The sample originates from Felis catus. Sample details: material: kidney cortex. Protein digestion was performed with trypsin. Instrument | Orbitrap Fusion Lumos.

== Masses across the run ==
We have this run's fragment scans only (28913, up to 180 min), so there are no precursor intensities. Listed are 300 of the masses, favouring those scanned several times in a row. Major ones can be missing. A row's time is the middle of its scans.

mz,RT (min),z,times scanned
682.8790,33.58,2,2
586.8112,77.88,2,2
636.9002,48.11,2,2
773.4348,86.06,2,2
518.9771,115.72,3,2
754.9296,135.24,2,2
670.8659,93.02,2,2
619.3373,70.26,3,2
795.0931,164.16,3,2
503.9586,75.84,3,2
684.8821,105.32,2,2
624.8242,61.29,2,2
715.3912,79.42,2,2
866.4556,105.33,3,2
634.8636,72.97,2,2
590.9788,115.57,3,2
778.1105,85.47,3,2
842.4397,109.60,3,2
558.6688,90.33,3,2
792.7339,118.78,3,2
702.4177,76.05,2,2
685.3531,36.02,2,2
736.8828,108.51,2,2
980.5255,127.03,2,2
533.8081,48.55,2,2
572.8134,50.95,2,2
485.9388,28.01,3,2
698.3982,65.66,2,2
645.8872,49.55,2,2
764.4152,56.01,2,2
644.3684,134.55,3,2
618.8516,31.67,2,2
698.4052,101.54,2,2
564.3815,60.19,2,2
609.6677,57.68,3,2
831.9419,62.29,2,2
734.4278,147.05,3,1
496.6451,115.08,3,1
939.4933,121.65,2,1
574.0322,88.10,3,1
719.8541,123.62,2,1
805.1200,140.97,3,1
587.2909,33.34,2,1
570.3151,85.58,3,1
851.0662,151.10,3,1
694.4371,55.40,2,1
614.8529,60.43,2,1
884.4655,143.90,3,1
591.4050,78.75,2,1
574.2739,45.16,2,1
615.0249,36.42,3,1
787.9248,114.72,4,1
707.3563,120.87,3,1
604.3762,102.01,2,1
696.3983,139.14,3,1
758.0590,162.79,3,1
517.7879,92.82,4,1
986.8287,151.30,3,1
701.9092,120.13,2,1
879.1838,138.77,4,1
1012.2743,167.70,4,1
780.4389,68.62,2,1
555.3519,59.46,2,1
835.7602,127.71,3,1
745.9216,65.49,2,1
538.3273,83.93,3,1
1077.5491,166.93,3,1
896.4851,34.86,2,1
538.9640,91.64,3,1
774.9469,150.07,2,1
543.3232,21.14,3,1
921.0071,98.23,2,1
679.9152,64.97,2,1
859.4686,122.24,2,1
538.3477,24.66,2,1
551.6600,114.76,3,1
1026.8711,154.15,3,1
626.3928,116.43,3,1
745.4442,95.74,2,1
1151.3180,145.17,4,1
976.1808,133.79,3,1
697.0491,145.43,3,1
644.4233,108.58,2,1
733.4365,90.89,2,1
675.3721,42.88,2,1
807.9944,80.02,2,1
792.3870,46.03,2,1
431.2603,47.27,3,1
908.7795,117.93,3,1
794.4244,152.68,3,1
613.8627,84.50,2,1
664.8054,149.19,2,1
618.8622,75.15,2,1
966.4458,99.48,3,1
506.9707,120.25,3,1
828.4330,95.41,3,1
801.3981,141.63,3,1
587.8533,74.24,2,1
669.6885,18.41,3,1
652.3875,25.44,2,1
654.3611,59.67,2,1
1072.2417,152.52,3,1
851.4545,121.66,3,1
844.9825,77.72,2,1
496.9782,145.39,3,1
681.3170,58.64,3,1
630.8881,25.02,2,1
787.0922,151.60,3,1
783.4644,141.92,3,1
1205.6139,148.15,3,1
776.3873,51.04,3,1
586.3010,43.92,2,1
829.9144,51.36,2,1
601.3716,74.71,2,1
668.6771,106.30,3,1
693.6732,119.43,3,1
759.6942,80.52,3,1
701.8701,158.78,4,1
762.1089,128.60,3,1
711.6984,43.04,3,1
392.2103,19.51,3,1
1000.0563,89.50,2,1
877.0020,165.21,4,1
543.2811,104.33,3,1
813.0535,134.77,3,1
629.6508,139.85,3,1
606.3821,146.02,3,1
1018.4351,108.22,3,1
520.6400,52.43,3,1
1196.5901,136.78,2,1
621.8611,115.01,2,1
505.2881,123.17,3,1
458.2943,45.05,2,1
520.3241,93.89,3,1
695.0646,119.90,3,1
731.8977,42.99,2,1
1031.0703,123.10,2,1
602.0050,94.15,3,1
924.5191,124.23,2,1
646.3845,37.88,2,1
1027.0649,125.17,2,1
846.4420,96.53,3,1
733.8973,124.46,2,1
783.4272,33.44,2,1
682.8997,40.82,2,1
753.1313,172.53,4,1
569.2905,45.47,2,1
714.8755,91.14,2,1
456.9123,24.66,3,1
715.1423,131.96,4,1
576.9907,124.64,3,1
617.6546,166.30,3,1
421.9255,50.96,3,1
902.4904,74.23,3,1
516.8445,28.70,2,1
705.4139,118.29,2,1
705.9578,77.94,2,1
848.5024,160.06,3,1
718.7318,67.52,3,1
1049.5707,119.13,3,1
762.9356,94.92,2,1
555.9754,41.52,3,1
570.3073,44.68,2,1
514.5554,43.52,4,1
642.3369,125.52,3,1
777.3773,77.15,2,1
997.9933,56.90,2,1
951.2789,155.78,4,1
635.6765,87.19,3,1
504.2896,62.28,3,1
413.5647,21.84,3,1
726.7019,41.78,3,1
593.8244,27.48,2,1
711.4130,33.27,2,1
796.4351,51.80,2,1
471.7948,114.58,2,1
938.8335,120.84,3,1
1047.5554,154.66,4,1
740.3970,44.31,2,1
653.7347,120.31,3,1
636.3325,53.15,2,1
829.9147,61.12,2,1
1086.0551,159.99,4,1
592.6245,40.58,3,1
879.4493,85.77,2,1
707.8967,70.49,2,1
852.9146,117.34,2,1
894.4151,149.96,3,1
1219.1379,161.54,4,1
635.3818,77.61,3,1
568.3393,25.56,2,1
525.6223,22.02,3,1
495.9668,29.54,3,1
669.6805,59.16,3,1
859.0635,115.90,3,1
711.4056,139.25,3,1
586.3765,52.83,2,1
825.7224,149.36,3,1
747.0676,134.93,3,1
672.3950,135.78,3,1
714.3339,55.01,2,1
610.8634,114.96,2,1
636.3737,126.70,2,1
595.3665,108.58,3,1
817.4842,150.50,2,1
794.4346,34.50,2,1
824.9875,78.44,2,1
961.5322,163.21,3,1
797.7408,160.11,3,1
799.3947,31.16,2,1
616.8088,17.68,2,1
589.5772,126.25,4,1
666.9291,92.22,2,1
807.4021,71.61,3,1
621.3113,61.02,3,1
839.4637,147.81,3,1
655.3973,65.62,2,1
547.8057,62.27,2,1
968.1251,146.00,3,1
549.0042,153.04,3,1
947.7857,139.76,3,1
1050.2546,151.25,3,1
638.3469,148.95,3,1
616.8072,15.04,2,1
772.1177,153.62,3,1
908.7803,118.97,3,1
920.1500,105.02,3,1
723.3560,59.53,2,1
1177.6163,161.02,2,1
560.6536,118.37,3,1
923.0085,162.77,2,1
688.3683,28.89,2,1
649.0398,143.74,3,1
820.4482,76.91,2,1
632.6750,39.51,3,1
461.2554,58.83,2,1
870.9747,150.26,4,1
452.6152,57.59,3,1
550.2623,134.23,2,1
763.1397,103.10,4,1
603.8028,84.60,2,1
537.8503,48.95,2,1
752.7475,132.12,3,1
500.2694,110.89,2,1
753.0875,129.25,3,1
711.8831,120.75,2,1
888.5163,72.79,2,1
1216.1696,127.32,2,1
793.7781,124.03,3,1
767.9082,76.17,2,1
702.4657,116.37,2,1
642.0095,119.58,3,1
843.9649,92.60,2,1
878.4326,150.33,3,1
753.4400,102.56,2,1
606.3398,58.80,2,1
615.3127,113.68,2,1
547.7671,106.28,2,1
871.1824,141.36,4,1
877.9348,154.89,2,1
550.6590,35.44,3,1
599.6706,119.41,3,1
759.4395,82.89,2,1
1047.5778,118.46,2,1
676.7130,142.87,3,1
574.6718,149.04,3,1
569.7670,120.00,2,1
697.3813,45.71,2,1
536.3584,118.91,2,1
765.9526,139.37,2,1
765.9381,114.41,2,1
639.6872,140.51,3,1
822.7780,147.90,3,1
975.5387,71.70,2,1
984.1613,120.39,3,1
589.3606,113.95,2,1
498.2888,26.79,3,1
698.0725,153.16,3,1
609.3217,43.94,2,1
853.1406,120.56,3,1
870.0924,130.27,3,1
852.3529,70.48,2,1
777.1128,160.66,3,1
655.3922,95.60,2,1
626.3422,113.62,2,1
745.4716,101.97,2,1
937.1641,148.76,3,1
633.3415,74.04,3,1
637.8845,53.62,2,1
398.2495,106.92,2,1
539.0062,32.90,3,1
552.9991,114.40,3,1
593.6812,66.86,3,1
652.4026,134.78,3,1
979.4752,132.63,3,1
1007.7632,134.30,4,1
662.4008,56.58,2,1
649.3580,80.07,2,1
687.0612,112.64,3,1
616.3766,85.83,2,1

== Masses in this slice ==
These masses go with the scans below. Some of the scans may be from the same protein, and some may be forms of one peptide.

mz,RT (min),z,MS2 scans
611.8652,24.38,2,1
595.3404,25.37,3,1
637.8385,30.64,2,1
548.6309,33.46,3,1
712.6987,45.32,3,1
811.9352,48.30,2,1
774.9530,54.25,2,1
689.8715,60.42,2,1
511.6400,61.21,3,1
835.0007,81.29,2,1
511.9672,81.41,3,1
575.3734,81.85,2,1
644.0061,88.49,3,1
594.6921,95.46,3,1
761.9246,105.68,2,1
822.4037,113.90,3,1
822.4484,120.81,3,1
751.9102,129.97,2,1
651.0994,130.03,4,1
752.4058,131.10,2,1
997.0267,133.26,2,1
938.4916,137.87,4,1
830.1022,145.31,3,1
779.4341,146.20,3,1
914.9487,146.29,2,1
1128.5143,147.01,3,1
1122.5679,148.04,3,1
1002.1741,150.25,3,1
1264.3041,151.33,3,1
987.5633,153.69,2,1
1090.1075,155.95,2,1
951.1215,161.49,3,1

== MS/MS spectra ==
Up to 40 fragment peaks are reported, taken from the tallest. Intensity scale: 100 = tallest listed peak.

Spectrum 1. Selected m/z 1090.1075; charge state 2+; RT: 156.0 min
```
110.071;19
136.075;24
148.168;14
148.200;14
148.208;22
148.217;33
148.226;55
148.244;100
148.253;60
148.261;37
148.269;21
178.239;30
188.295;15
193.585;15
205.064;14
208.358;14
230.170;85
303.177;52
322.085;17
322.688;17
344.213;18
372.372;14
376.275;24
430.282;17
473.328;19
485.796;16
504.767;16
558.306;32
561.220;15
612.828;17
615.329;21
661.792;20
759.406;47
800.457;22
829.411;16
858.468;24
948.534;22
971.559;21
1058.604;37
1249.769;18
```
Assignments: 376.28 [y1 +K[TMT6plex]], 430.28 [b2 +[TMT6plex]-IS], 759.41 [b5 +VDD], 858.47 [b6 +V], 971.56 [b7 +L], 948.53 [y6-CH4SO], 230.17 [cleaved tag]
Proposed peptides:
  [TMT6plex]-ISVDDVLPVFDNLM[Oxidation]K[TMT6plex] (high, 90%)
Protein: Cathepsin D (A0ABI7W5T3)

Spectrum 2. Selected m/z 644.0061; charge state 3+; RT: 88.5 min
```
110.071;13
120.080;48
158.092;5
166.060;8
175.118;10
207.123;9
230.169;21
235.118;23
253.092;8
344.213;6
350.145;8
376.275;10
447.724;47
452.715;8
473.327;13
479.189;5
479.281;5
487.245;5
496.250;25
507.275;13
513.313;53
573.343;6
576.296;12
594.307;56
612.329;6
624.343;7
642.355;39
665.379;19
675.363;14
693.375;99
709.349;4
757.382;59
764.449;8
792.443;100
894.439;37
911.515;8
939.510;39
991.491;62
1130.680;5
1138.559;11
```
Assignments: 175.12 [y1 +R], 513.31 [y5], 642.36 [y6 +E], 757.38 [y7 +D], 894.44 [y8 +H], 447.72 [y8++], 991.49 [y9 +P], 496.25 [y9++], 1138.56 [y10 +F], 344.21 [b1 +[TMT6plex]-N], 507.28 [b2 +Y], 594.31 [b3 +S], 693.38 [b4 +V], 792.44 [b5 +V], 939.51 [b6 +F], 709.35 [b10++], 158.09 [y1-NH3], 624.34 [y6-H2O], 487.25 [y9-H2O++], 576.30 [b3-H2O], 675.36 [b4-H2O], 479.28 [a2], 665.38 [a4], 764.45 [a5], 911.52 [a6], 207.12 [PH-CO internal], 235.12 [PH internal], 253.09 [HD internal], 350.15 [PHD internal], 479.19 [PHDE internal], 110.07 [imm(H)], 120.08 [imm(F)], 230.17 [cleaved tag]
Proposed peptides:
  [TMT6plex]-NYSVVFPHDEPLAGR (very high, 99%)
Protein: Sarcosine dehydrogenase (SARDH, A0ABI7VTS0)

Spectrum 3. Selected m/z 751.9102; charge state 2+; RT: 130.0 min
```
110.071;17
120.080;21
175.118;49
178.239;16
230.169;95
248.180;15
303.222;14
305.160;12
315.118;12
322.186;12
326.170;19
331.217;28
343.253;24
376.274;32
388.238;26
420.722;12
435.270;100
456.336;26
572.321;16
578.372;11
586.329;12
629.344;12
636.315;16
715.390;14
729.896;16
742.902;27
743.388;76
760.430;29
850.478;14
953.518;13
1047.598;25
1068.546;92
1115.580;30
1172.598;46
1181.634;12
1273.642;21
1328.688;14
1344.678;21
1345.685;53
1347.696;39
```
Assignments: 175.12 [y1 +R], 322.19 [y2 +F], 435.27 [y3 +L], 760.43 [y6 +PLD], 1115.58 [y10], 1172.60 [y11 +G], 331.22 [b1 +[TMT6plex]-T], 388.24 [b2 +G], 572.32 [b4 +PS], 629.34 [b5 +G], 743.39 [b6 +N], 953.52 [b8 +PL], 1068.55 [b9 +D], 1181.63 [b10 +L], 1328.69 [b11 +F], 305.16 [y2-NH3], 303.22 [a1], 715.39 [a6], 742.90 [precursor-H2O++], 326.17 [PLD internal], 120.08 [imm(F)], 230.17 [cleaved tag]
Proposed peptides:
  [TMT6plex]-TGPSGNPLDLFR (very high, 99%)
Protein: Major facilitator superfamily (MFS) profile domain-containing protein (SLC22A13, A0ABI7WP16)

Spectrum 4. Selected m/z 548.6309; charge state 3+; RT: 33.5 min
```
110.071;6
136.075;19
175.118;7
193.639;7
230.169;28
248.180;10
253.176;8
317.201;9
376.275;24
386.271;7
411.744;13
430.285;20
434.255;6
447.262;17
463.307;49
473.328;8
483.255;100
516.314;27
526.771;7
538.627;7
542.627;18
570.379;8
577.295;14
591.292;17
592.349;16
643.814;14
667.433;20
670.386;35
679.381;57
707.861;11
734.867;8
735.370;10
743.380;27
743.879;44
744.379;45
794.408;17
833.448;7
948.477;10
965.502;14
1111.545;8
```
Assignments: 376.28 [y1 +K[TMT6plex]], 463.31 [y2 +S], 592.35 [y3 +E], 679.38 [y4 +S], 794.41 [y5 +D], 1111.55 [y8 +PGY], 386.27 [b1 +[TMT6plex]-R], 193.64 [b1++], 965.50 [b6], 483.26 [b6++], 526.77 [b7++ +S], 591.29 [b8++ +E], 516.31 [b2-NH3], 670.39 [b4-NH3], 833.45 [b5-NH3], 948.48 [b6-NH3], 542.63 [precursor-H2O+++], 136.08 [imm(Y)], 230.17 [cleaved tag]
Proposed peptides:
  [TMT6plex]-RFPGYDSESK[TMT6plex] (very high, 99%)
Protein: Large ribosomal subunit protein uL18 (RPL5, A0ABI7XNL3)

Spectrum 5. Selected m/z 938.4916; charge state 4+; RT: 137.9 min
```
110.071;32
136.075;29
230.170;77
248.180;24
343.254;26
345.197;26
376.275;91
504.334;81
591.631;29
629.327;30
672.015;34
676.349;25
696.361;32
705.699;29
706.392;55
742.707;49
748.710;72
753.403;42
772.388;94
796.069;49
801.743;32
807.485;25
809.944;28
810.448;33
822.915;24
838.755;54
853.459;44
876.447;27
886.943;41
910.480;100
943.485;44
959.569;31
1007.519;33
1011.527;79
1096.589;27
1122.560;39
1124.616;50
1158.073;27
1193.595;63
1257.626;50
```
Assignments: 376.28 [y1 +K[TMT6plex]], 504.33 [y2 +Q], 706.39 [y4 +SD], 853.46 [y5 +F], 910.48 [y6 +G], 1011.53 [y7 +T], 1124.62 [y8 +L], 345.20 [b1 +[TMT6plex]-D], 676.35 [b4 +YPA], 822.92 [b10++], 886.94 [b11++ +Q], 591.63 [b11+++], 943.49 [b12++ +I], 629.33 [b12+++], 1007.52 [b13++ +Q], 672.02 [b13+++], 705.70 [b14+++ +T], 1122.56 [b15++ +E], 748.71 [b15+++], 1158.07 [b16++ +A], 772.39 [b16+++], 1193.60 [b17++ +A], 796.07 [b17+++], 1257.63 [b18++ +Q], 838.76 [b18+++], 876.45 [b19+++ +L], 110.07 [imm(H)], 136.08 [imm(Y)], 230.17 [cleaved tag]
Proposed peptides:
  [TMT6plex]-DYPAHTEEDK[TMT6plex]QIQTEAAQLLTGFSDQK[TMT6plex] (very high, 99%)
Protein: Regulator of microtubule dynamics protein 1 (RMDN1, A0ABI7YKP8)

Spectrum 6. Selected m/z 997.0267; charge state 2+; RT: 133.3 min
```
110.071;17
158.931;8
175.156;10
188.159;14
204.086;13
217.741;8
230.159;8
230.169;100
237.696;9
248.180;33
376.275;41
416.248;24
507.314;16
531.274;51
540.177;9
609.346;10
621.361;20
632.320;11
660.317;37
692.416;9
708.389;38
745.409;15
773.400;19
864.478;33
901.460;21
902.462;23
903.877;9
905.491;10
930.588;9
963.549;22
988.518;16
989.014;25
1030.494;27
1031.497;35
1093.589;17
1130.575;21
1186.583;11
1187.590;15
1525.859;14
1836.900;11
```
Assignments: 376.28 [y1 +K[TMT6plex]], 507.31 [y2 +M], 621.36 [y3 +N], 708.39 [y4 +S], 864.48 [y6 +GV], 963.55 [y7 +V], 416.25 [b1 +[TMT6plex]-W], 531.27 [b2 +D], 660.32 [b3 +E], 773.40 [b4 +L], 901.46 [b5 +Q], 1030.49 [b6 +E], 1186.58 [b8 +VG], 632.32 [a3], 745.41 [a4], 988.52 [precursor-NH3++], 230.17 [cleaved tag], 902.46 [b5 13C], 989.01 [precursor-NH3++ 13C], 1031.50 [b6 13C], 1187.59 [b8 13C]
Proposed peptides:
  [TMT6plex]-WDELQEVGVSNMK[TMT6plex] (very high, 99%)
Protein: Podocalyxin (PODXL, A0ABI7WQR9)

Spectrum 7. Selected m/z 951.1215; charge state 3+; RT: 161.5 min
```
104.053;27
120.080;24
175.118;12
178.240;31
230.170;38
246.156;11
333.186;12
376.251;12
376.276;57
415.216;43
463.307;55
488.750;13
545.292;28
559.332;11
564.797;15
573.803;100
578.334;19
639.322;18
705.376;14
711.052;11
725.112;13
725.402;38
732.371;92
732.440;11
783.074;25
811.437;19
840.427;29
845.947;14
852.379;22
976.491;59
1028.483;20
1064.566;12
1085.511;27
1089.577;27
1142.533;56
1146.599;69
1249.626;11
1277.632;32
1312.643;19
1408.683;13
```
Assignments: 376.28 [y1 +K[TMT6plex]], 463.31 [y2 +S], 578.33 [y3 +D], 725.40 [y4 +F], 840.43 [y5 +D], 1028.48 [y7 +GM], 1085.51 [y8 +G], 1142.53 [y9 +G], 1312.64 [y11 +GL], 732.37 [b5], 976.49 [b7 +PF], 1089.58 [b8 +L], 1146.60 [b9 +G], 1277.63 [b10 +M], 1408.68 [b11 +M], 104.05 [imm(M)], 120.08 [imm(F)], 230.17 [cleaved tag]
Proposed peptides:
  [TMT6plex]-TGQTDPFLGMMMGLGGGMDFDSK[TMT6plex] (very high, 99%)
Protein: NAD-dependent protein deacetylase sirtuin-2 (SIRT2, A0ABI8A887)

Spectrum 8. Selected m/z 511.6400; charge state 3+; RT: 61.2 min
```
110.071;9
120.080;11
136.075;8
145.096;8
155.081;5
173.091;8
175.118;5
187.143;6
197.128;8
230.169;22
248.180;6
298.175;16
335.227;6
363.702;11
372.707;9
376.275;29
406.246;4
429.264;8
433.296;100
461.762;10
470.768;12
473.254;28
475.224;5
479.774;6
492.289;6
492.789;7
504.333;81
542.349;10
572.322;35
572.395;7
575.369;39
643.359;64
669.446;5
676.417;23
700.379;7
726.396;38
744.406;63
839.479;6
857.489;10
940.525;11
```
Assignments: 376.28 [y1 +K[TMT6plex]], 433.30 [y2 +G], 504.33 [y3 +A], 575.37 [y4 +A], 676.42 [y5 +T], 473.25 [b2 +[TMT6plex]-NE], 572.32 [b3 +V], 643.36 [b4 +A], 744.41 [b5 +T], 857.49 [b6 +L], 726.40 [b5-H2O], 839.48 [b6-H2O], 940.53 [b7-H2O], 145.10 [AT-CO internal], 155.08 [AT-H2O internal], 173.09 [AT internal], 230.17 [cleaved tag]
Proposed peptides:
  [TMT6plex]-NEVATLTAAGK[TMT6plex] (very high, 99%)
Protein: ATP synthase subunit gamma (ATP5F1C, A0ABI7YGW2)

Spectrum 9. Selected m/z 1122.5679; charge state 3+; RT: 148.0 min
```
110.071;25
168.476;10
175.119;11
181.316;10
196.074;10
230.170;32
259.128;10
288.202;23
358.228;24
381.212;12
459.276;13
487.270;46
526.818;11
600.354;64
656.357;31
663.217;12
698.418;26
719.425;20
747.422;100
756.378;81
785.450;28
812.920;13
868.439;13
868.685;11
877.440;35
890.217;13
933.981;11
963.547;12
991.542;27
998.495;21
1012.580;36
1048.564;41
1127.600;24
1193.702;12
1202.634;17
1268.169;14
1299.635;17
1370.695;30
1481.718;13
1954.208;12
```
Assignments: 175.12 [y1 +R], 288.20 [y2 +L], 698.42 [y6], 785.45 [y7 +S], 1012.58 [y9 +QV], 1127.60 [y10 +D], 1370.70 [y13 +AGD], 358.23 [b1 +[TMT6plex]-Q], 487.27 [b2 +E], 600.35 [b3 +L], 747.42 [b4 +F], 991.54 [b6 +PF], 1048.56 [b7 +G], 1202.63 [b9 +PG], 756.38 [b12++ +HGD], 812.92 [b13++ +L], 877.44 [b14++ +E], 933.98 [b15++ +L], 998.50 [b16++ +E], 1481.72 [y14-H2O], 868.44 [b14-H2O++], 459.28 [a2], 719.43 [a4], 963.55 [a6], 110.07 [imm(H)], 230.17 [cleaved tag]
Proposed peptides:
  [TMT6plex]-QELFPFGPGHGDLELEAGDDQVSPALELR (very high, 99%)
Protein: Nidogen 1 (NID1, A0ABI7YTU5)

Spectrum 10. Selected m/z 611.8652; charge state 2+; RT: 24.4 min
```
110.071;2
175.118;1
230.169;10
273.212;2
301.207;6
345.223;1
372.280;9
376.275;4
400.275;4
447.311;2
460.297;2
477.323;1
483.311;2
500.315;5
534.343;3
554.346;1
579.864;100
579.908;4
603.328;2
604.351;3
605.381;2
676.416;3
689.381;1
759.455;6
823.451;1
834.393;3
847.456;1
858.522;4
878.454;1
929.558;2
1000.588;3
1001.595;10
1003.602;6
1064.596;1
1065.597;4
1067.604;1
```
Assignments: 376.28 [y1 +K[TMT6plex]], 477.32 [y2 +T], 534.34 [y3 +G], 605.38 [y4 +A], 676.42 [y5 +A], 823.45 [y6 +M[Oxidation]], 301.21 [b1 +[TMT6plex]-A], 400.28 [b2 +V], 689.38 [b5 +M[Oxidation]AA], 847.46 [b7 +GT], 460.30 [y2-NH3], 759.46 [y6-CH4SO], 858.52 [y7-CH4SO], 483.31 [b3-CH4SO], 554.35 [b4-CH4SO], 273.21 [a1], 372.28 [a2], 579.86 [precursor-CH4SO++], 230.17 [cleaved tag]
Proposed peptides:
  [TMT6plex]-AVM[Oxidation]AAGTK[TMT6plex] (very high, 99%)
Protein: Sarcosine dehydrogenase (SARDH, A0ABI7VTS0)

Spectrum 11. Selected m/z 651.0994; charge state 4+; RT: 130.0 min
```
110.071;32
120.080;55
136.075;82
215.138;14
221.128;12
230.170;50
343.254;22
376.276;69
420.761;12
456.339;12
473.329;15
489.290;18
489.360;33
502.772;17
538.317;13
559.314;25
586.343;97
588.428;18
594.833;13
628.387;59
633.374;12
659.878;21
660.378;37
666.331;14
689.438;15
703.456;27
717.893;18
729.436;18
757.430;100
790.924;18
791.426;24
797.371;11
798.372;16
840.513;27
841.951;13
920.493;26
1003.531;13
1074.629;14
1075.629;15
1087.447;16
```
Assignments: 376.28 [y1 +K[TMT6plex]], 489.36 [y2 +I], 588.43 [y3 +V], 703.46 [y4 +D], 840.51 [y5 +H], 420.76 [y5++], 489.29 [y6++ +H], 1074.63 [y7 +P], 586.34 [y8++ +P], 659.88 [y9++ +F], 790.92 [y11++ +FD], 343.25 [b1 +[TMT6plex]-L], 456.34 [b2 +L], 628.39 [b4 +GD], 757.43 [b5 +E], 920.49 [b6 +Y], 1003.53 [b7-H2O], 729.44 [a5], 110.07 [imm(H)], 120.08 [imm(F)], 136.08 [imm(Y)], 230.17 [cleaved tag], 791.43 [y11++ 13C], 1075.63 [y7 13C]
Proposed peptides:
  [TMT6plex]-LLGDEYTFDFPPHHDVIK[TMT6plex] (very high, 99%)
Protein: Sarcosine dehydrogenase (SARDH, A0ABI7VTS0)

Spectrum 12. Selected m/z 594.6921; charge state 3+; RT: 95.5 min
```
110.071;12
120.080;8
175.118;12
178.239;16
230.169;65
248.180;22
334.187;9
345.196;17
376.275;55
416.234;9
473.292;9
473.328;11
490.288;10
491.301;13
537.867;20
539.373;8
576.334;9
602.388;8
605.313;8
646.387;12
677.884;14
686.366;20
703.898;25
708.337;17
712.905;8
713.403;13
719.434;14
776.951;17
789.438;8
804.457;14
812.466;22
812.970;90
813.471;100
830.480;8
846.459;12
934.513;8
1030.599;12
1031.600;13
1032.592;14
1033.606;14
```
Assignments: 376.28 [y1 +K[TMT6plex]], 491.30 [y2 +D], 537.87 [y5++ +LLK[TMT6plex]], 602.39 [y6++ +E], 719.43 [y8++ +AY], 345.20 [b1 +[TMT6plex]-D], 416.23 [b2 +A], 708.34 [b4 +YE], 934.51 [b6 +LL], 646.39 [b7++ +K[TMT6plex]], 703.90 [b8++ +D], 473.29 [y2-H2O], 230.17 [cleaved tag]
Proposed peptides:
  [TMT6plex]-DAYELLK[TMT6plex]DK[TMT6plex] (very high, 99%)
Protein: Podocalyxin (PODXL, A0ABI7WQR9)

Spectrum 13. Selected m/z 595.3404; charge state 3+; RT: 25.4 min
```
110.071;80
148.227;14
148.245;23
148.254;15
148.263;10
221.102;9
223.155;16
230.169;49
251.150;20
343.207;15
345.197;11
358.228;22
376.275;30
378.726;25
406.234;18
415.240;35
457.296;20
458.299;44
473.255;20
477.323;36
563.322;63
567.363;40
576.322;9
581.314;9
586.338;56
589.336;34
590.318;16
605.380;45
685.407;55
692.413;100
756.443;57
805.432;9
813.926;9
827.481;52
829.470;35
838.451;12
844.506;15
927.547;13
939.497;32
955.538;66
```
Assignments: 376.28 [y1 +K[TMT6plex]], 477.32 [y2 +T], 605.38 [y3 +Q], 692.41 [y4 +S], 829.47 [y5 +H], 415.24 [y5++], 345.20 [b1 +[TMT6plex]-D], 473.26 [b2 +Q], 586.34 [b3 +L], 685.41 [b4 +V], 756.44 [b5 +A], 827.48 [b6 +A], 955.54 [b7 +Q], 590.32 [b9++ +HS], 406.23 [y5-H2O++], 581.31 [b9-H2O++], 927.55 [a7], 589.34 [precursor-H2O+++], 110.07 [imm(H)], 230.17 [cleaved tag]
Proposed peptides:
  [TMT6plex]-DQLVAAQHSQTK[TMT6plex] (very high, 99%)
Protein: Spectrin alpha, erythrocytic 1 (SPTA1, A0ABI7X200)

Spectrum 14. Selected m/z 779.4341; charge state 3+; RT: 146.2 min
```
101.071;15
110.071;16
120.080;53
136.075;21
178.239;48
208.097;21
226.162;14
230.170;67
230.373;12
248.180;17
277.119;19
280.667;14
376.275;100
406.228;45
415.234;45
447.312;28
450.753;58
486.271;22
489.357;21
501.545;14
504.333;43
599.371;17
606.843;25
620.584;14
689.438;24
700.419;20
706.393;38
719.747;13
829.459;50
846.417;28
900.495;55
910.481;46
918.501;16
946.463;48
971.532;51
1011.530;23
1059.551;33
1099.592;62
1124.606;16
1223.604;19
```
Relative to scan 5, this peptide measures about 1414.66 Da lighter. Recurring here: scan 5's y1, y2, y4, y6, y7 and y8.
Assignments: 376.28 [y1 +K[TMT6plex]], 504.33 [y2 +Q], 706.39 [y4 +SD], 910.48 [y6 +GF], 1011.53 [y7 +T], 1124.61 [y8 +L], 599.37 [b3 +[TMT6plex]-QIQ], 700.42 [b4 +T], 829.46 [b5 +E], 900.50 [b6 +A], 971.53 [b7 +A], 1099.59 [b8 +Q], 101.07 [imm(Q)], 120.08 [imm(F)], 230.17 [cleaved tag]
Proposed peptides:
  [TMT6plex]-QIQTEAAQLLTGFSDQK[TMT6plex] (very high, 99%)
Protein: Regulator of microtubule dynamics protein 1 (RMDN1, A0ABI7YKP8)

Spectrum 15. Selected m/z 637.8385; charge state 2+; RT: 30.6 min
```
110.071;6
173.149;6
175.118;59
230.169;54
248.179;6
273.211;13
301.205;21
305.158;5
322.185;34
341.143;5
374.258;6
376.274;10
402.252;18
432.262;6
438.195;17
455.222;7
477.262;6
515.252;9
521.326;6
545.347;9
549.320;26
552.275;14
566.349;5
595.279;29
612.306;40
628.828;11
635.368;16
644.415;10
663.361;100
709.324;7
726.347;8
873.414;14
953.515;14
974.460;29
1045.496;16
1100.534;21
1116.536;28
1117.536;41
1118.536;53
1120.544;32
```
Assignments: 175.12 [y1 +R], 515.25 [y4 +PQD], 612.31 [y5 +P], 726.35 [y6 +N], 873.41 [y7 +F], 974.46 [y8 +T], 301.21 [b1 +[TMT6plex]-A], 402.25 [b2 +T], 549.32 [b3 +F], 663.36 [b4 +N], 595.28 [y5-NH3], 709.32 [y6-NH3], 273.21 [a1], 374.26 [a2], 521.33 [a3], 635.37 [a4], 628.83 [precursor-H2O++], 341.14 [PQD internal], 438.20 [PPQD internal], 230.17 [cleaved tag]
Proposed peptides:
  [TMT6plex]-ATFNPPQDR (very high, 99%)
Protein: Podocalyxin (PODXL, A0ABI7WQR9)

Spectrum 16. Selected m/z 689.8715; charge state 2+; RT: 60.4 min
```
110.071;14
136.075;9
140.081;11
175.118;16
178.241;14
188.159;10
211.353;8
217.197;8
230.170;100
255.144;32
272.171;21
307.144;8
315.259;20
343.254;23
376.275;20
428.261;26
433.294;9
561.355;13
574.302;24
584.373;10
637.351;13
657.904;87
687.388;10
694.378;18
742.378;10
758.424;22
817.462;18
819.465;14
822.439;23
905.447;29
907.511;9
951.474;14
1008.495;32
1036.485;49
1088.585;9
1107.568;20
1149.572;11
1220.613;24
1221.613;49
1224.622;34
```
Assignments: 175.12 [y1 +R], 272.17 [y2 +P], 428.26 [y4 +GV], 742.38 [y7 +GQE], 905.45 [y8 +Y], 1036.49 [y9 +M], 343.25 [b1 +[TMT6plex]-L], 637.35 [b3 +MY], 694.38 [b4 +G], 822.44 [b5 +Q], 951.47 [b6 +E], 1008.50 [b7 +G], 1107.57 [b8 +V], 255.14 [y2-NH3], 315.26 [a1], 136.08 [imm(Y)], 230.17 [cleaved tag]
Proposed peptides:
  [TMT6plex]-LMYGQEGVPR (very high, 99%)
Protein: Large ribosomal subunit protein mL45 (MRPL45, A0ABI7XXR6)

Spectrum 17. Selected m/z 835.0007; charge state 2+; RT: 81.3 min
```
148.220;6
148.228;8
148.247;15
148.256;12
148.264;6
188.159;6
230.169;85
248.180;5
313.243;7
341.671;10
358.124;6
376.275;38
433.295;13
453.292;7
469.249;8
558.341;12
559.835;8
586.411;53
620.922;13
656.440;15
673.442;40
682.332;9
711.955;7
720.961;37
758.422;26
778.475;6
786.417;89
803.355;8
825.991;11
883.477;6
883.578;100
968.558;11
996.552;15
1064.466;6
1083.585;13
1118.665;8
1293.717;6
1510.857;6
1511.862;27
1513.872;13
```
Assignments: 376.28 [y1 +K[TMT6plex]], 586.41 [y3 +PL], 673.44 [y4 +S], 883.58 [y6 +PI], 620.92 [y7++ +K[TMT6plex]], 656.44 [y8++ +A], 720.96 [y9++ +E], 778.48 [y10++ +D], 358.12 [b3 +[Acetyl]-ADE], 786.42 [b5 +AK[TMT6plex]], 883.48 [b6 +P], 996.55 [b7 +I], 1083.59 [b8 +S], 1293.72 [b10 +PL], 711.96 [y9-H2O++], 758.42 [a5], 968.56 [a7], 825.99 [precursor-H2O++], 558.34 [EAK[TMT6plex] internal], 230.17 [cleaved tag]
Proposed peptides:
  [Acetyl]-ADEAK[TMT6plex]PISPLK[TMT6plex] (very high, 99%)
Protein: Solute carrier family 25 member 20 (SLC25A20, A0ABI8AT07)

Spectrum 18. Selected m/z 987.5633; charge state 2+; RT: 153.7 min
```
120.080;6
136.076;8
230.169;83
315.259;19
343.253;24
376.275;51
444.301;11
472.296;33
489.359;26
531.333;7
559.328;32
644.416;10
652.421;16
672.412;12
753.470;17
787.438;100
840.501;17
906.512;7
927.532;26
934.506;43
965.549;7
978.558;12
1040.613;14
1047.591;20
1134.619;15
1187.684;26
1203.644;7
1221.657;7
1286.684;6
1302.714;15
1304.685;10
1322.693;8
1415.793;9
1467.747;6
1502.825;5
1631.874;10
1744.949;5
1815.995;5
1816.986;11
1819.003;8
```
Assignments: 376.28 [y1 +K[TMT6plex]], 489.36 [y2 +L], 652.42 [y3 +Y], 753.47 [y4 +T], 840.50 [y5 +S], 927.53 [y6 +S], 1040.61 [y7 +L], 1187.68 [y8 +F], 1302.71 [y9 +D], 1415.79 [y10 +L], 1502.83 [y11 +S], 1631.87 [y12 +E], 343.25 [b1 +[TMT6plex]-L], 472.30 [b2 +E], 559.33 [b3 +S], 672.41 [b4 +L], 787.44 [b5 +D], 934.51 [b6 +F], 1047.59 [b7 +L], 1134.62 [b8 +S], 1221.66 [b9 +S], 1322.69 [b10 +T], 1203.64 [b9-H2O], 1304.69 [b10-H2O], 1467.75 [b11-H2O], 315.26 [a1], 444.30 [a2], 531.33 [a3], 644.42 [a4], 906.51 [a6], 978.56 [precursor-H2O++], 120.08 [imm(F)], 136.08 [imm(Y)], 230.17 [cleaved tag]
Proposed peptides:
  [TMT6plex]-LESLDFLSSTYLK[TMT6plex] (very high, 99%)
Protein: N-acetylneuraminate lyase (NPL, A0ABI7WEC0)

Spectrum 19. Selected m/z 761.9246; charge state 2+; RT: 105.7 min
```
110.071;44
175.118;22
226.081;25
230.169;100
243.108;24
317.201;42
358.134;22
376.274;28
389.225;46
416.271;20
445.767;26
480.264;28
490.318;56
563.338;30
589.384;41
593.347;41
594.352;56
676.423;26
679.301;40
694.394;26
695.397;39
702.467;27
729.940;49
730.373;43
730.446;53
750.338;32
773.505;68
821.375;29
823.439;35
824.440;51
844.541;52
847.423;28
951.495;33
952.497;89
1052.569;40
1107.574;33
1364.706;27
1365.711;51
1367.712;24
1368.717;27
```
Assignments: 175.12 [y1 +R], 847.42 [y9], 1107.57 [y11 +FI], 317.20 [b1 +[TMT6plex]-S], 416.27 [b2 +V], 563.34 [b3 +F], 676.42 [b4 +I], 230.17 [cleaved tag]
Proposed peptides:
  [TMT6plex]-SVFILGASGETGR (high, 90%)
Protein: Protein HTATIP2 (HTATIP2, A0ABI7Z7N9)

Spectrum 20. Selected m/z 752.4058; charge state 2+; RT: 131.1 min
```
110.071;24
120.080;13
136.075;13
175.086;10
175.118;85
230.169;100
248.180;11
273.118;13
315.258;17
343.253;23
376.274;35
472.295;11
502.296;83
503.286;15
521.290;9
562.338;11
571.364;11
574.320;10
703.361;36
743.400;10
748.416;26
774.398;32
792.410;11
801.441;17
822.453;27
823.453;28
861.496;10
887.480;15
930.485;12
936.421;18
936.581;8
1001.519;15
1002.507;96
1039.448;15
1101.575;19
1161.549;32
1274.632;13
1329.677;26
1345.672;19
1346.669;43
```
Assignments: 175.12 [y1 +R], 502.30 [y4 +VLD], 801.44 [y7 +ALD], 930.49 [y8 +E], 1001.52 [y9 +A], 1161.55 [y10 +C[Carbamidomethyl]], 343.25 [b1 +[TMT6plex]-L], 503.29 [b2 +C[Carbamidomethyl]], 574.32 [b3 +A], 703.36 [b4 +E], 774.40 [b5 +A], 887.48 [b6 +L], 1002.51 [b7 +D], 1101.58 [b8 +V], 1329.68 [b10 +LD], 273.12 [y2-NH3], 315.26 [a1], 743.40 [precursor-H2O++], 230.17 [cleaved tag]
Proposed peptides:
  [TMT6plex]-LC[Carbamidomethyl]AEALDVLDR (very high, 99%)
Protein: Mitochondrial ribosomal protein S27 (MRPS27, A0ABI7Y8N7)

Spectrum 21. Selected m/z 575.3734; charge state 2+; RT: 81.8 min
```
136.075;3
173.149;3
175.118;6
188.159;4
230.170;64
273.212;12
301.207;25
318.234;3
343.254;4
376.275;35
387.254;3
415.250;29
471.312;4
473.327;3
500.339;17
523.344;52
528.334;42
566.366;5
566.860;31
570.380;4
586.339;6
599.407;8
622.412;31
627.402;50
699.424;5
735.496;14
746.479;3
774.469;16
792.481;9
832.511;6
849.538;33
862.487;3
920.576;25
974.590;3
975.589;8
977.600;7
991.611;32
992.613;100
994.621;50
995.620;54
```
Assignments: -
Proposed peptides: not identified

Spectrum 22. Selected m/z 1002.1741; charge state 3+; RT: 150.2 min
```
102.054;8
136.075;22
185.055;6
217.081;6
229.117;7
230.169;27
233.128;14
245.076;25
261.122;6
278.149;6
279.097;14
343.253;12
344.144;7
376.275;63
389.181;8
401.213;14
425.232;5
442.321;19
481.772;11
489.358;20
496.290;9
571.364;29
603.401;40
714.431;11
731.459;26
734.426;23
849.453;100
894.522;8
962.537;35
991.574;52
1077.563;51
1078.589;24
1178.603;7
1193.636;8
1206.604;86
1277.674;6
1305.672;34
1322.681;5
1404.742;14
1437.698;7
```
Assignments: 376.28 [y1 +K[TMT6plex]], 489.36 [y2 +I], 603.40 [y3 +N], 731.46 [y4 +Q], 894.52 [y5 +Y], 991.57 [y6 +P], 496.29 [y6++], 1193.64 [y8 +DS], 1322.68 [y9 +E], 1437.70 [y10 +D], 343.25 [b1 +[TMT6plex]-L], 442.32 [b2 +V], 571.36 [b3 +E], 734.43 [b4 +Y], 849.45 [b5 +D], 962.54 [b6 +I], 1077.56 [b7 +D], 1206.60 [b8 +E], 1305.67 [b9 +V], 1404.74 [b10 +V], 714.43 [y4-NH3], 1178.60 [a8], 1277.67 [a9], 217.08 [DE-CO internal], 229.12 [VE internal], 233.13 [PY-CO internal], 245.08 [DE internal], 261.12 [PY internal], 279.10 [YD internal], 344.14 [DID internal], 389.18 [PYQ internal], 102.05 [imm(E)], 136.08 [imm(Y)], 230.17 [cleaved tag]
Proposed peptides:
  [TMT6plex]-LVEYDIDEVVYDEDSPYQNIK[TMT6plex] (very high, 99%)
Protein: PABS domain-containing protein (SMS, A0ABI7VXD0)

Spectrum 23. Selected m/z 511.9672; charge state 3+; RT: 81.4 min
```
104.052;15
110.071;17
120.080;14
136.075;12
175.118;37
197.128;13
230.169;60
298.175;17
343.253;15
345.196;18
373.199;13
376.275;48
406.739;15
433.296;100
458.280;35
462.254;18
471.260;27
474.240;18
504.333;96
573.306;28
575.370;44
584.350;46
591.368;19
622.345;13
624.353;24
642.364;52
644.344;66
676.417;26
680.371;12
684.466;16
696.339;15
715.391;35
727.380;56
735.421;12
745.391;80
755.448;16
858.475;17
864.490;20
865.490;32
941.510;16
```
Compared with scan 8, this peptide measures about 0.98 Da heavier. The peaks in common include scan 8's y1, y2, y3, y4 and y5. Moved by the same mass: scan 8's b2 to 474.24, b3 to 573.31, b4 to 644.34, b5 to 745.39, b6 to 858.48.
Assignments: 376.28 [y1 +K[TMT6plex]], 433.30 [y2 +G], 504.33 [y3 +A], 575.37 [y4 +A], 676.42 [y5 +T], 345.20 [b1 +[TMT6plex]-N[Deamidated]], 474.24 [b2 +E], 573.31 [b3 +V], 644.34 [b4 +A], 745.39 [b5 +T], 858.48 [b6 +L], 727.38 [b5-H2O], 941.51 [b7-H2O], 230.17 [cleaved tag]
Proposed peptides:
  [TMT6plex]-N[Deamidated]EVATLTAAGK[TMT6plex] (very high, 99%)
Protein: ATP synthase subunit gamma (ATP5F1C, A0ABI7YGW2)

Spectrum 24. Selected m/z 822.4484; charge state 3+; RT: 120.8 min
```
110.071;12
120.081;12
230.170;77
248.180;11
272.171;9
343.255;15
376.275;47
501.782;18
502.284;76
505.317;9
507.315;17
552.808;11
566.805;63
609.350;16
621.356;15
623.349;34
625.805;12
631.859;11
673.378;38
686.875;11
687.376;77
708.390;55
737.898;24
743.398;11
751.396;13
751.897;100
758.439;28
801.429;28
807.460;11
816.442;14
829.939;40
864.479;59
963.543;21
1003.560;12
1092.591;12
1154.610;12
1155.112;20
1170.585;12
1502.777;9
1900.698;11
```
Compared with scan 6, this peptide measures about 472.28 Da heavier. The peaks in common include scan 6's y1, y2, y3, y4, y6 and y7. Shifted by that mass: scan 6's b2 to 1003.56 (b4 here), b6 to 1502.78 (b8 here).
Assignments: 376.28 [y1 +K[TMT6plex]], 507.32 [y2 +M], 621.36 [y3 +N], 708.39 [y4 +S], 807.46 [y5 +V], 864.48 [y6 +G], 963.54 [y7 +V], 1092.59 [y8 +E], 1003.56 [b4], 502.28 [b4++], 566.81 [b5++ +E], 623.35 [b6++ +L], 687.38 [b7++ +Q], 1502.78 [b8 +E], 751.90 [b8++], 801.43 [b9++ +V], 829.94 [b10++ +G], 816.44 [precursor-H2O+++], 230.17 [cleaved tag]
Proposed peptides:
  [TMT6plex]-DK[TMT6plex]WDELQEVGVSNMK[TMT6plex] (very high, 99%)
Protein: Podocalyxin (PODXL, A0ABI7WQR9)

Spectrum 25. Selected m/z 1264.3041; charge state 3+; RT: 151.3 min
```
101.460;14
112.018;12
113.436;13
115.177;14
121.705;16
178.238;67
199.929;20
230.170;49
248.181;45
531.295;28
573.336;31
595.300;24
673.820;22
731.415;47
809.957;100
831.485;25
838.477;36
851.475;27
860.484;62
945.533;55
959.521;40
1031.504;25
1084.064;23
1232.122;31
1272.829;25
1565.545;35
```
Assignments: 573.34 [y5], 1031.50 [y9], 809.96 [b10++], 860.48 [b11++ +T], 945.53 [b13++ +VA], 851.48 [b11-H2O++], 230.17 [cleaved tag]
Proposed peptides:
  [TMT6plex]-TEEK[TMT6plex]PIFSLDTVASAESM[Oxidation]SVYDDIDADVLR (low, 60%)
Protein: ATP synthase subunit gamma (ATP5F1C, A0ABI7YGW2), if the peptide is right

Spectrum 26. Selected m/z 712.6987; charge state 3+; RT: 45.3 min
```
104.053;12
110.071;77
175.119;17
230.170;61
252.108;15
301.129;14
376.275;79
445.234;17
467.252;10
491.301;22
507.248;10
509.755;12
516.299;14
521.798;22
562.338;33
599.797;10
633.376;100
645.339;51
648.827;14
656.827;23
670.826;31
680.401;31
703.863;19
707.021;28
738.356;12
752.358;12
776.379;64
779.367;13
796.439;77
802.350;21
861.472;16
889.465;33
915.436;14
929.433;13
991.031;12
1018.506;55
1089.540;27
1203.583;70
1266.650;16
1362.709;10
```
Assignments: 376.28 [y1 +K[TMT6plex]], 491.30 [y2 +D], 562.34 [y3 +A], 633.38 [y4 +A], 796.44 [y5 +Y], 467.25 [y6++ +H], 516.30 [b3 +[TMT6plex]-TGQ], 645.34 [b4 +E], 776.38 [b5 +M], 889.47 [b6 +I], 1018.51 [b7 +E], 1089.54 [b8 +A], 1203.58 [b9 +N], 670.83 [b10++ +H], 752.36 [b11++ +Y], 779.37 [b12-NH3++], 861.47 [a6], 707.02 [precursor-NH3+++], 252.11 [NH internal], 301.13 [HY internal], 104.05 [imm(M)], 110.07 [imm(H)], 230.17 [cleaved tag]
Proposed peptides:
  [TMT6plex]-TGQEMIEANHYAADK[TMT6plex] (very high, 99%)
Protein: Spectrin alpha, erythrocytic 1 (SPTA1, A0ABI7X200)

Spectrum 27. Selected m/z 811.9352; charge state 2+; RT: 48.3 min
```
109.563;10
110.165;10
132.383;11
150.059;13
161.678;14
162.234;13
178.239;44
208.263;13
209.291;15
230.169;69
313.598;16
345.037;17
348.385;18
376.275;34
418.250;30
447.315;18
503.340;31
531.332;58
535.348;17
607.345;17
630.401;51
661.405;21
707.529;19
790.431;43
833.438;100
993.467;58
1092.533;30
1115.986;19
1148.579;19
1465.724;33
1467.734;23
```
Assignments: 376.28 [y1 +K[TMT6plex]], 447.32 [y2 +A], 607.35 [y3 +C[Carbamidomethyl]], 833.44 [y5 +PE], 993.47 [y6 +C[Carbamidomethyl]], 1092.53 [y7 +V], 418.25 [b2 +[TMT6plex]-ST], 531.33 [b3 +L], 630.40 [b4 +V], 790.43 [b5 +C[Carbamidomethyl]], 503.34 [a3], 230.17 [cleaved tag]
Proposed peptides:
  [TMT6plex]-STLVC[Carbamidomethyl]PEC[Carbamidomethyl]AK[TMT6plex] (very high, 99%)
Protein: Ubiquitin carboxyl-terminal hydrolase (USP4, A0ABI7ZS86)

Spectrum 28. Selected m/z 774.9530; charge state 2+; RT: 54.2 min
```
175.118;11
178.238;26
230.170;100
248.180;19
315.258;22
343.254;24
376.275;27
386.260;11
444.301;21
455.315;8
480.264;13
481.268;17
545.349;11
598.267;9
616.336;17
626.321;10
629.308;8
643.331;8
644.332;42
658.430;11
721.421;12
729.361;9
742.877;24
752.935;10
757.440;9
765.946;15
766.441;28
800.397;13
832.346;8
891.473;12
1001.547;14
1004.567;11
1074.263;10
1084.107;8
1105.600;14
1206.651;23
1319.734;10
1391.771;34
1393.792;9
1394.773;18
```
Assignments: 376.28 [y1 +K[TMT6plex]], 891.47 [y6], 1105.60 [y8 +TL], 1206.65 [y9 +T], 343.25 [b1 +[TMT6plex]-I], 444.30 [b2 +T], 545.35 [b3 +T], 658.43 [b4 +L], 1001.55 [b7 +DNN], 315.26 [a1], 765.95 [precursor-H2O++], 766.44 [precursor-NH3++], 230.17 [cleaved tag]
Proposed peptides:
  [TMT6plex]-ITTLDNNATK[TMT6plex] (very high, 99%)
Protein: Spectrin alpha, erythrocytic 1 (SPTA1, A0ABI7X200)

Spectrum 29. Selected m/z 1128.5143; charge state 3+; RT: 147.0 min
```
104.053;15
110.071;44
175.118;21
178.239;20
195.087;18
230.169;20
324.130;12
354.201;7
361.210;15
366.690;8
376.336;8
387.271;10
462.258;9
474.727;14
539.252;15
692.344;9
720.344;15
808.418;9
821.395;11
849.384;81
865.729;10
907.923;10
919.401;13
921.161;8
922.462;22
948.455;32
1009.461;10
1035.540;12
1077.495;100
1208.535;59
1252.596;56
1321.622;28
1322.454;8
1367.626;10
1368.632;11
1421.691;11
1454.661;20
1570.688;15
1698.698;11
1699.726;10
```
Assignments: 175.12 [y1 +R], 387.27 [y3 +LV], 808.42 [y6 +YEE], 922.46 [y7 +N], 1035.54 [y8 +I], 1252.60 [y10 +GC[Carbamidomethyl]], 1367.63 [y11 +N[Deamidated]], 1454.66 [y12 +S], 361.21 [b1 +[TMT6plex]-M], 462.26 [b2 +T], 720.34 [b4 +EE], 849.38 [b5 +E], 948.46 [b6 +V], 1077.50 [b7 +E], 1208.54 [b8 +M], 1321.62 [b9 +L], 907.92 [b14++], 692.34 [a4], 821.40 [a5], 195.09 [GH internal], 324.13 [GHE internal], 104.05 [imm(M)], 110.07 [imm(H)], 230.17 [cleaved tag], 1368.63 [y11 13C]
Proposed peptides:
  [TMT6plex]-MTEEEVEMLVAGHEDSN[Deamidated]GC[Carbamidomethyl]INYEELVR (very high, 99%)
Protein: EF-hand domain-containing protein (MYL6B, A0ABI7ZTH9)

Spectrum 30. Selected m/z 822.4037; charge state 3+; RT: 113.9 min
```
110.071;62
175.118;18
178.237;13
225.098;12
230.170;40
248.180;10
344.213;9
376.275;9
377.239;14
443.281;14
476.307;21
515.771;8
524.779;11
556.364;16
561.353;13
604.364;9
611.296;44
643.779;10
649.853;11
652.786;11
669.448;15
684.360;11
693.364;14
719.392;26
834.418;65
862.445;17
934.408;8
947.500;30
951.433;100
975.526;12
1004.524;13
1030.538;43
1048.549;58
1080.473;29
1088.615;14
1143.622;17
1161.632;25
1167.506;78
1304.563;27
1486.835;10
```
Assignments: 175.12 [y1 +R], 611.30 [y4 +YC[Carbamidomethyl]L], 951.43 [y7 +PQD], 1080.47 [y8 +E], 1167.51 [y9 +S], 1304.56 [y10 +H], 652.79 [y10++], 377.24 [b1 +[TMT6plex]-F], 476.31 [b2 +V], 604.36 [b3 +Q], 719.39 [b4 +D], 834.42 [b5 +D], 947.50 [b6 +L], 1048.55 [b7 +T], 1161.63 [b8 +I], 649.85 [b9++ +H], 693.36 [b10++ +S], 934.41 [y7-NH3], 643.78 [y10-H2O++], 1030.54 [b7-H2O], 1143.62 [b8-H2O], 684.36 [b10-H2O++], 225.10 [HS internal], 110.07 [imm(H)], 230.17 [cleaved tag]
Proposed peptides:
  [TMT6plex]-FVQDDLTIHSEPQDYC[Carbamidomethyl]LR (very high, 99%)
Protein: Cytochrome P450 family 7 subfamily B member 1 (CYP7B1, A0ABI7WC36)

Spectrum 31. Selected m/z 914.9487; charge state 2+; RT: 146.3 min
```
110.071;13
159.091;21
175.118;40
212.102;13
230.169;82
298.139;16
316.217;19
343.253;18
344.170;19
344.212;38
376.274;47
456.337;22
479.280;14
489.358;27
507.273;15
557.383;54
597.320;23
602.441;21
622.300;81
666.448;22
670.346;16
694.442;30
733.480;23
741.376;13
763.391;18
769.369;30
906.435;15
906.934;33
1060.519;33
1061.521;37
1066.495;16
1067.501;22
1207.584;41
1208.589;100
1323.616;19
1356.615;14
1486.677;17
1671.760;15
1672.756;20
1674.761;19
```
Assignments: 175.12 [y1 +R], 763.39 [y6], 1060.52 [y9 +PAE], 1207.58 [y10 +F], 344.21 [b1 +[TMT6plex]-N], 507.27 [b2 +Y], 622.30 [b3 +D], 769.37 [b4 +F], 1066.50 [b7 +PAE], 344.17 [y2-NH3], 316.22 [a1], 479.28 [a2], 741.38 [a4], 906.44 [precursor-NH3++], 298.14 [PAE internal], 159.09 [imm(W)], 230.17 [cleaved tag], 906.93 [precursor-NH3++ 13C], 1061.52 [y9 13C]
Proposed peptides:
  [TMT6plex]-NYDFPAEMTGLWR (very high, 99%)
Protein: Chloride intracellular channel protein (CLIC5, A0ABI7Z8C3)

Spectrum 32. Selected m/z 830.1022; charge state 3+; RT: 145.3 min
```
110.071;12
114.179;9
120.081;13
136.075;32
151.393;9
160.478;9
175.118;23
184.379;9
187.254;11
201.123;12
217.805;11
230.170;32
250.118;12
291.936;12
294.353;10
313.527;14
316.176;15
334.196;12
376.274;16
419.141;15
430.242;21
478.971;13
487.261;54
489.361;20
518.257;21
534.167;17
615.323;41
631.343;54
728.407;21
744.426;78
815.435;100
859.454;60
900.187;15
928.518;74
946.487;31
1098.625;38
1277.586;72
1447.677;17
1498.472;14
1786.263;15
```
Assignments: 175.12 [y1 +R], 430.24 [y4 +PAS], 487.26 [y5 +G], 615.32 [y6 +Q], 728.41 [y7 +I], 815.44 [y8 +S], 928.52 [y9 +I], 1098.63 [y11 +GL], 518.26 [b2 +[TMT6plex]-C[Carbamidomethyl]Q], 631.34 [b3 +L], 744.43 [b4 +I], 859.45 [b5 +D], 946.49 [b6 +S], 1277.59 [b9 +SED], 201.12 [IS internal], 419.14 [DSSE internal], 230.17 [cleaved tag]
Proposed peptides:
  [TMT6plex]-C[Carbamidomethyl]QLIDSSEDLGLISIQGPASR (very high, 99%)
Protein: Sarcosine dehydrogenase (SARDH, A0ABI7VTS0)

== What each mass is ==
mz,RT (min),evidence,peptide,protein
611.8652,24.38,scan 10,[TMT6plex]-AVM[Oxidation]AAGTK[TMT6plex],SARDH
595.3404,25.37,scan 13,[TMT6plex]-DQLVAAQHSQTK[TMT6plex],SPTA1
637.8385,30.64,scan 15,[TMT6plex]-ATFNPPQDR,PODXL
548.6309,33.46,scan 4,[TMT6plex]-RFPGYDSESK[TMT6plex],RPL5
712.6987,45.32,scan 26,[TMT6plex]-TGQEMIEANHYAADK[TMT6plex],SPTA1
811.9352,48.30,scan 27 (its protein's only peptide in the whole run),[TMT6plex]-STLVC[Carbamidomethyl]PEC[Carbamidomethyl]AK[TMT6plex],USP4 (rests on one peptide)
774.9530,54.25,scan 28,[TMT6plex]-ITTLDNNATK[TMT6plex],SPTA1
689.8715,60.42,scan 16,[TMT6plex]-LMYGQEGVPR,MRPL45
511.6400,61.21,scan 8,[TMT6plex]-NEVATLTAAGK[TMT6plex],ATP5F1C
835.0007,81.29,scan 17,[Acetyl]-ADEAK[TMT6plex]PISPLK[TMT6plex],SLC25A20
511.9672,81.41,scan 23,[TMT6plex]-N[Deamidated]EVATLTAAGK[TMT6plex],ATP5F1C
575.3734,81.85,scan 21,unassigned,-
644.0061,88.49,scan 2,[TMT6plex]-NYSVVFPHDEPLAGR,SARDH
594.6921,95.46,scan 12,[TMT6plex]-DAYELLK[TMT6plex]DK[TMT6plex],PODXL
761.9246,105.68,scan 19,[TMT6plex]-SVFILGASGETGR,HTATIP2
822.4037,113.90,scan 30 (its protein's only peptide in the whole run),[TMT6plex]-FVQDDLTIHSEPQDYC[Carbamidomethyl]LR,CYP7B1 (rests on one peptide)
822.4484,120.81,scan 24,[TMT6plex]-DK[TMT6plex]WDELQEVGVSNMK[TMT6plex],PODXL
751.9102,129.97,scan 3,[TMT6plex]-TGPSGNPLDLFR,SLC22A13
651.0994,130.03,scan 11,[TMT6plex]-LLGDEYTFDFPPHHDVIK[TMT6plex],SARDH
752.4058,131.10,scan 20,[TMT6plex]-LC[Carbamidomethyl]AEALDVLDR,MRPS27
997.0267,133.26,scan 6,[TMT6plex]-WDELQEVGVSNMK[TMT6plex],PODXL
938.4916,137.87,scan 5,[TMT6plex]-DYPAHTEEDK[TMT6plex]QIQTEAAQLLTGFSDQK[TMT6plex],RMDN1
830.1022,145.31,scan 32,[TMT6plex]-C[Carbamidomethyl]QLIDSSEDLGLISIQGPASR,SARDH
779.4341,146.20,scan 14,[TMT6plex]-QIQTEAAQLLTGFSDQK[TMT6plex],RMDN1
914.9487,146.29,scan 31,[TMT6plex]-NYDFPAEMTGLWR,CLIC5
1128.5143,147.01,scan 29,[TMT6plex]-MTEEEVEMLVAGHEDSN[Deamidated]GC[Carbamidomethyl]INYEELVR,MYL6B
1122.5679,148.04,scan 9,[TMT6plex]-QELFPFGPGHGDLELEAGDDQVSPALELR,NID1
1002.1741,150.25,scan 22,[TMT6plex]-LVEYDIDEVVYDEDSPYQNIK[TMT6plex],SMS
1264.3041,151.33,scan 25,[TMT6plex]-TEEK[TMT6plex]PIFSLDTVASAESM[Oxidation]SVYDDIDADVLR (uncertain),"ATP5F1C, if the peptide is right"
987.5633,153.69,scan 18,[TMT6plex]-LESLDFLSSTYLK[TMT6plex],NPL
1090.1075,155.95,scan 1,[TMT6plex]-ISVDDVLPVFDNLM[Oxidation]K[TMT6plex],Cathepsin D (A0ABI7W5T3)
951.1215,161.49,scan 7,[TMT6plex]-TGQTDPFLGMMMGLGGGMDFDSK[TMT6plex],SIRT2

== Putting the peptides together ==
- Scans 2, 10, 11 and 32: 4 peptides of Sarcosine dehydrogenase (SARDH, A0ABI7VTS0). These scans cover residues 537-551, 611-628, 741-761 and 820-827 of its 988 residues.
- Scans 5 and 14: 2 peptides of Regulator of microtubule dynamics protein 1 (RMDN1, A0ABI7YKP8). These scans cover residues 291-317 of its 317 residues.
- Scans 6, 12, 15 and 24: 4 peptides of Podocalyxin (PODXL, A0ABI7WQR9). These scans cover residues 406-414 and 443-464 of its 578 residues.
- Scans 13, 26 and 28: 3 peptides of Spectrin alpha, erythrocytic 1 (SPTA1, A0ABI7X200). These scans cover residues 523-532, 634-648 and 2010-2021 of its 2436 residues.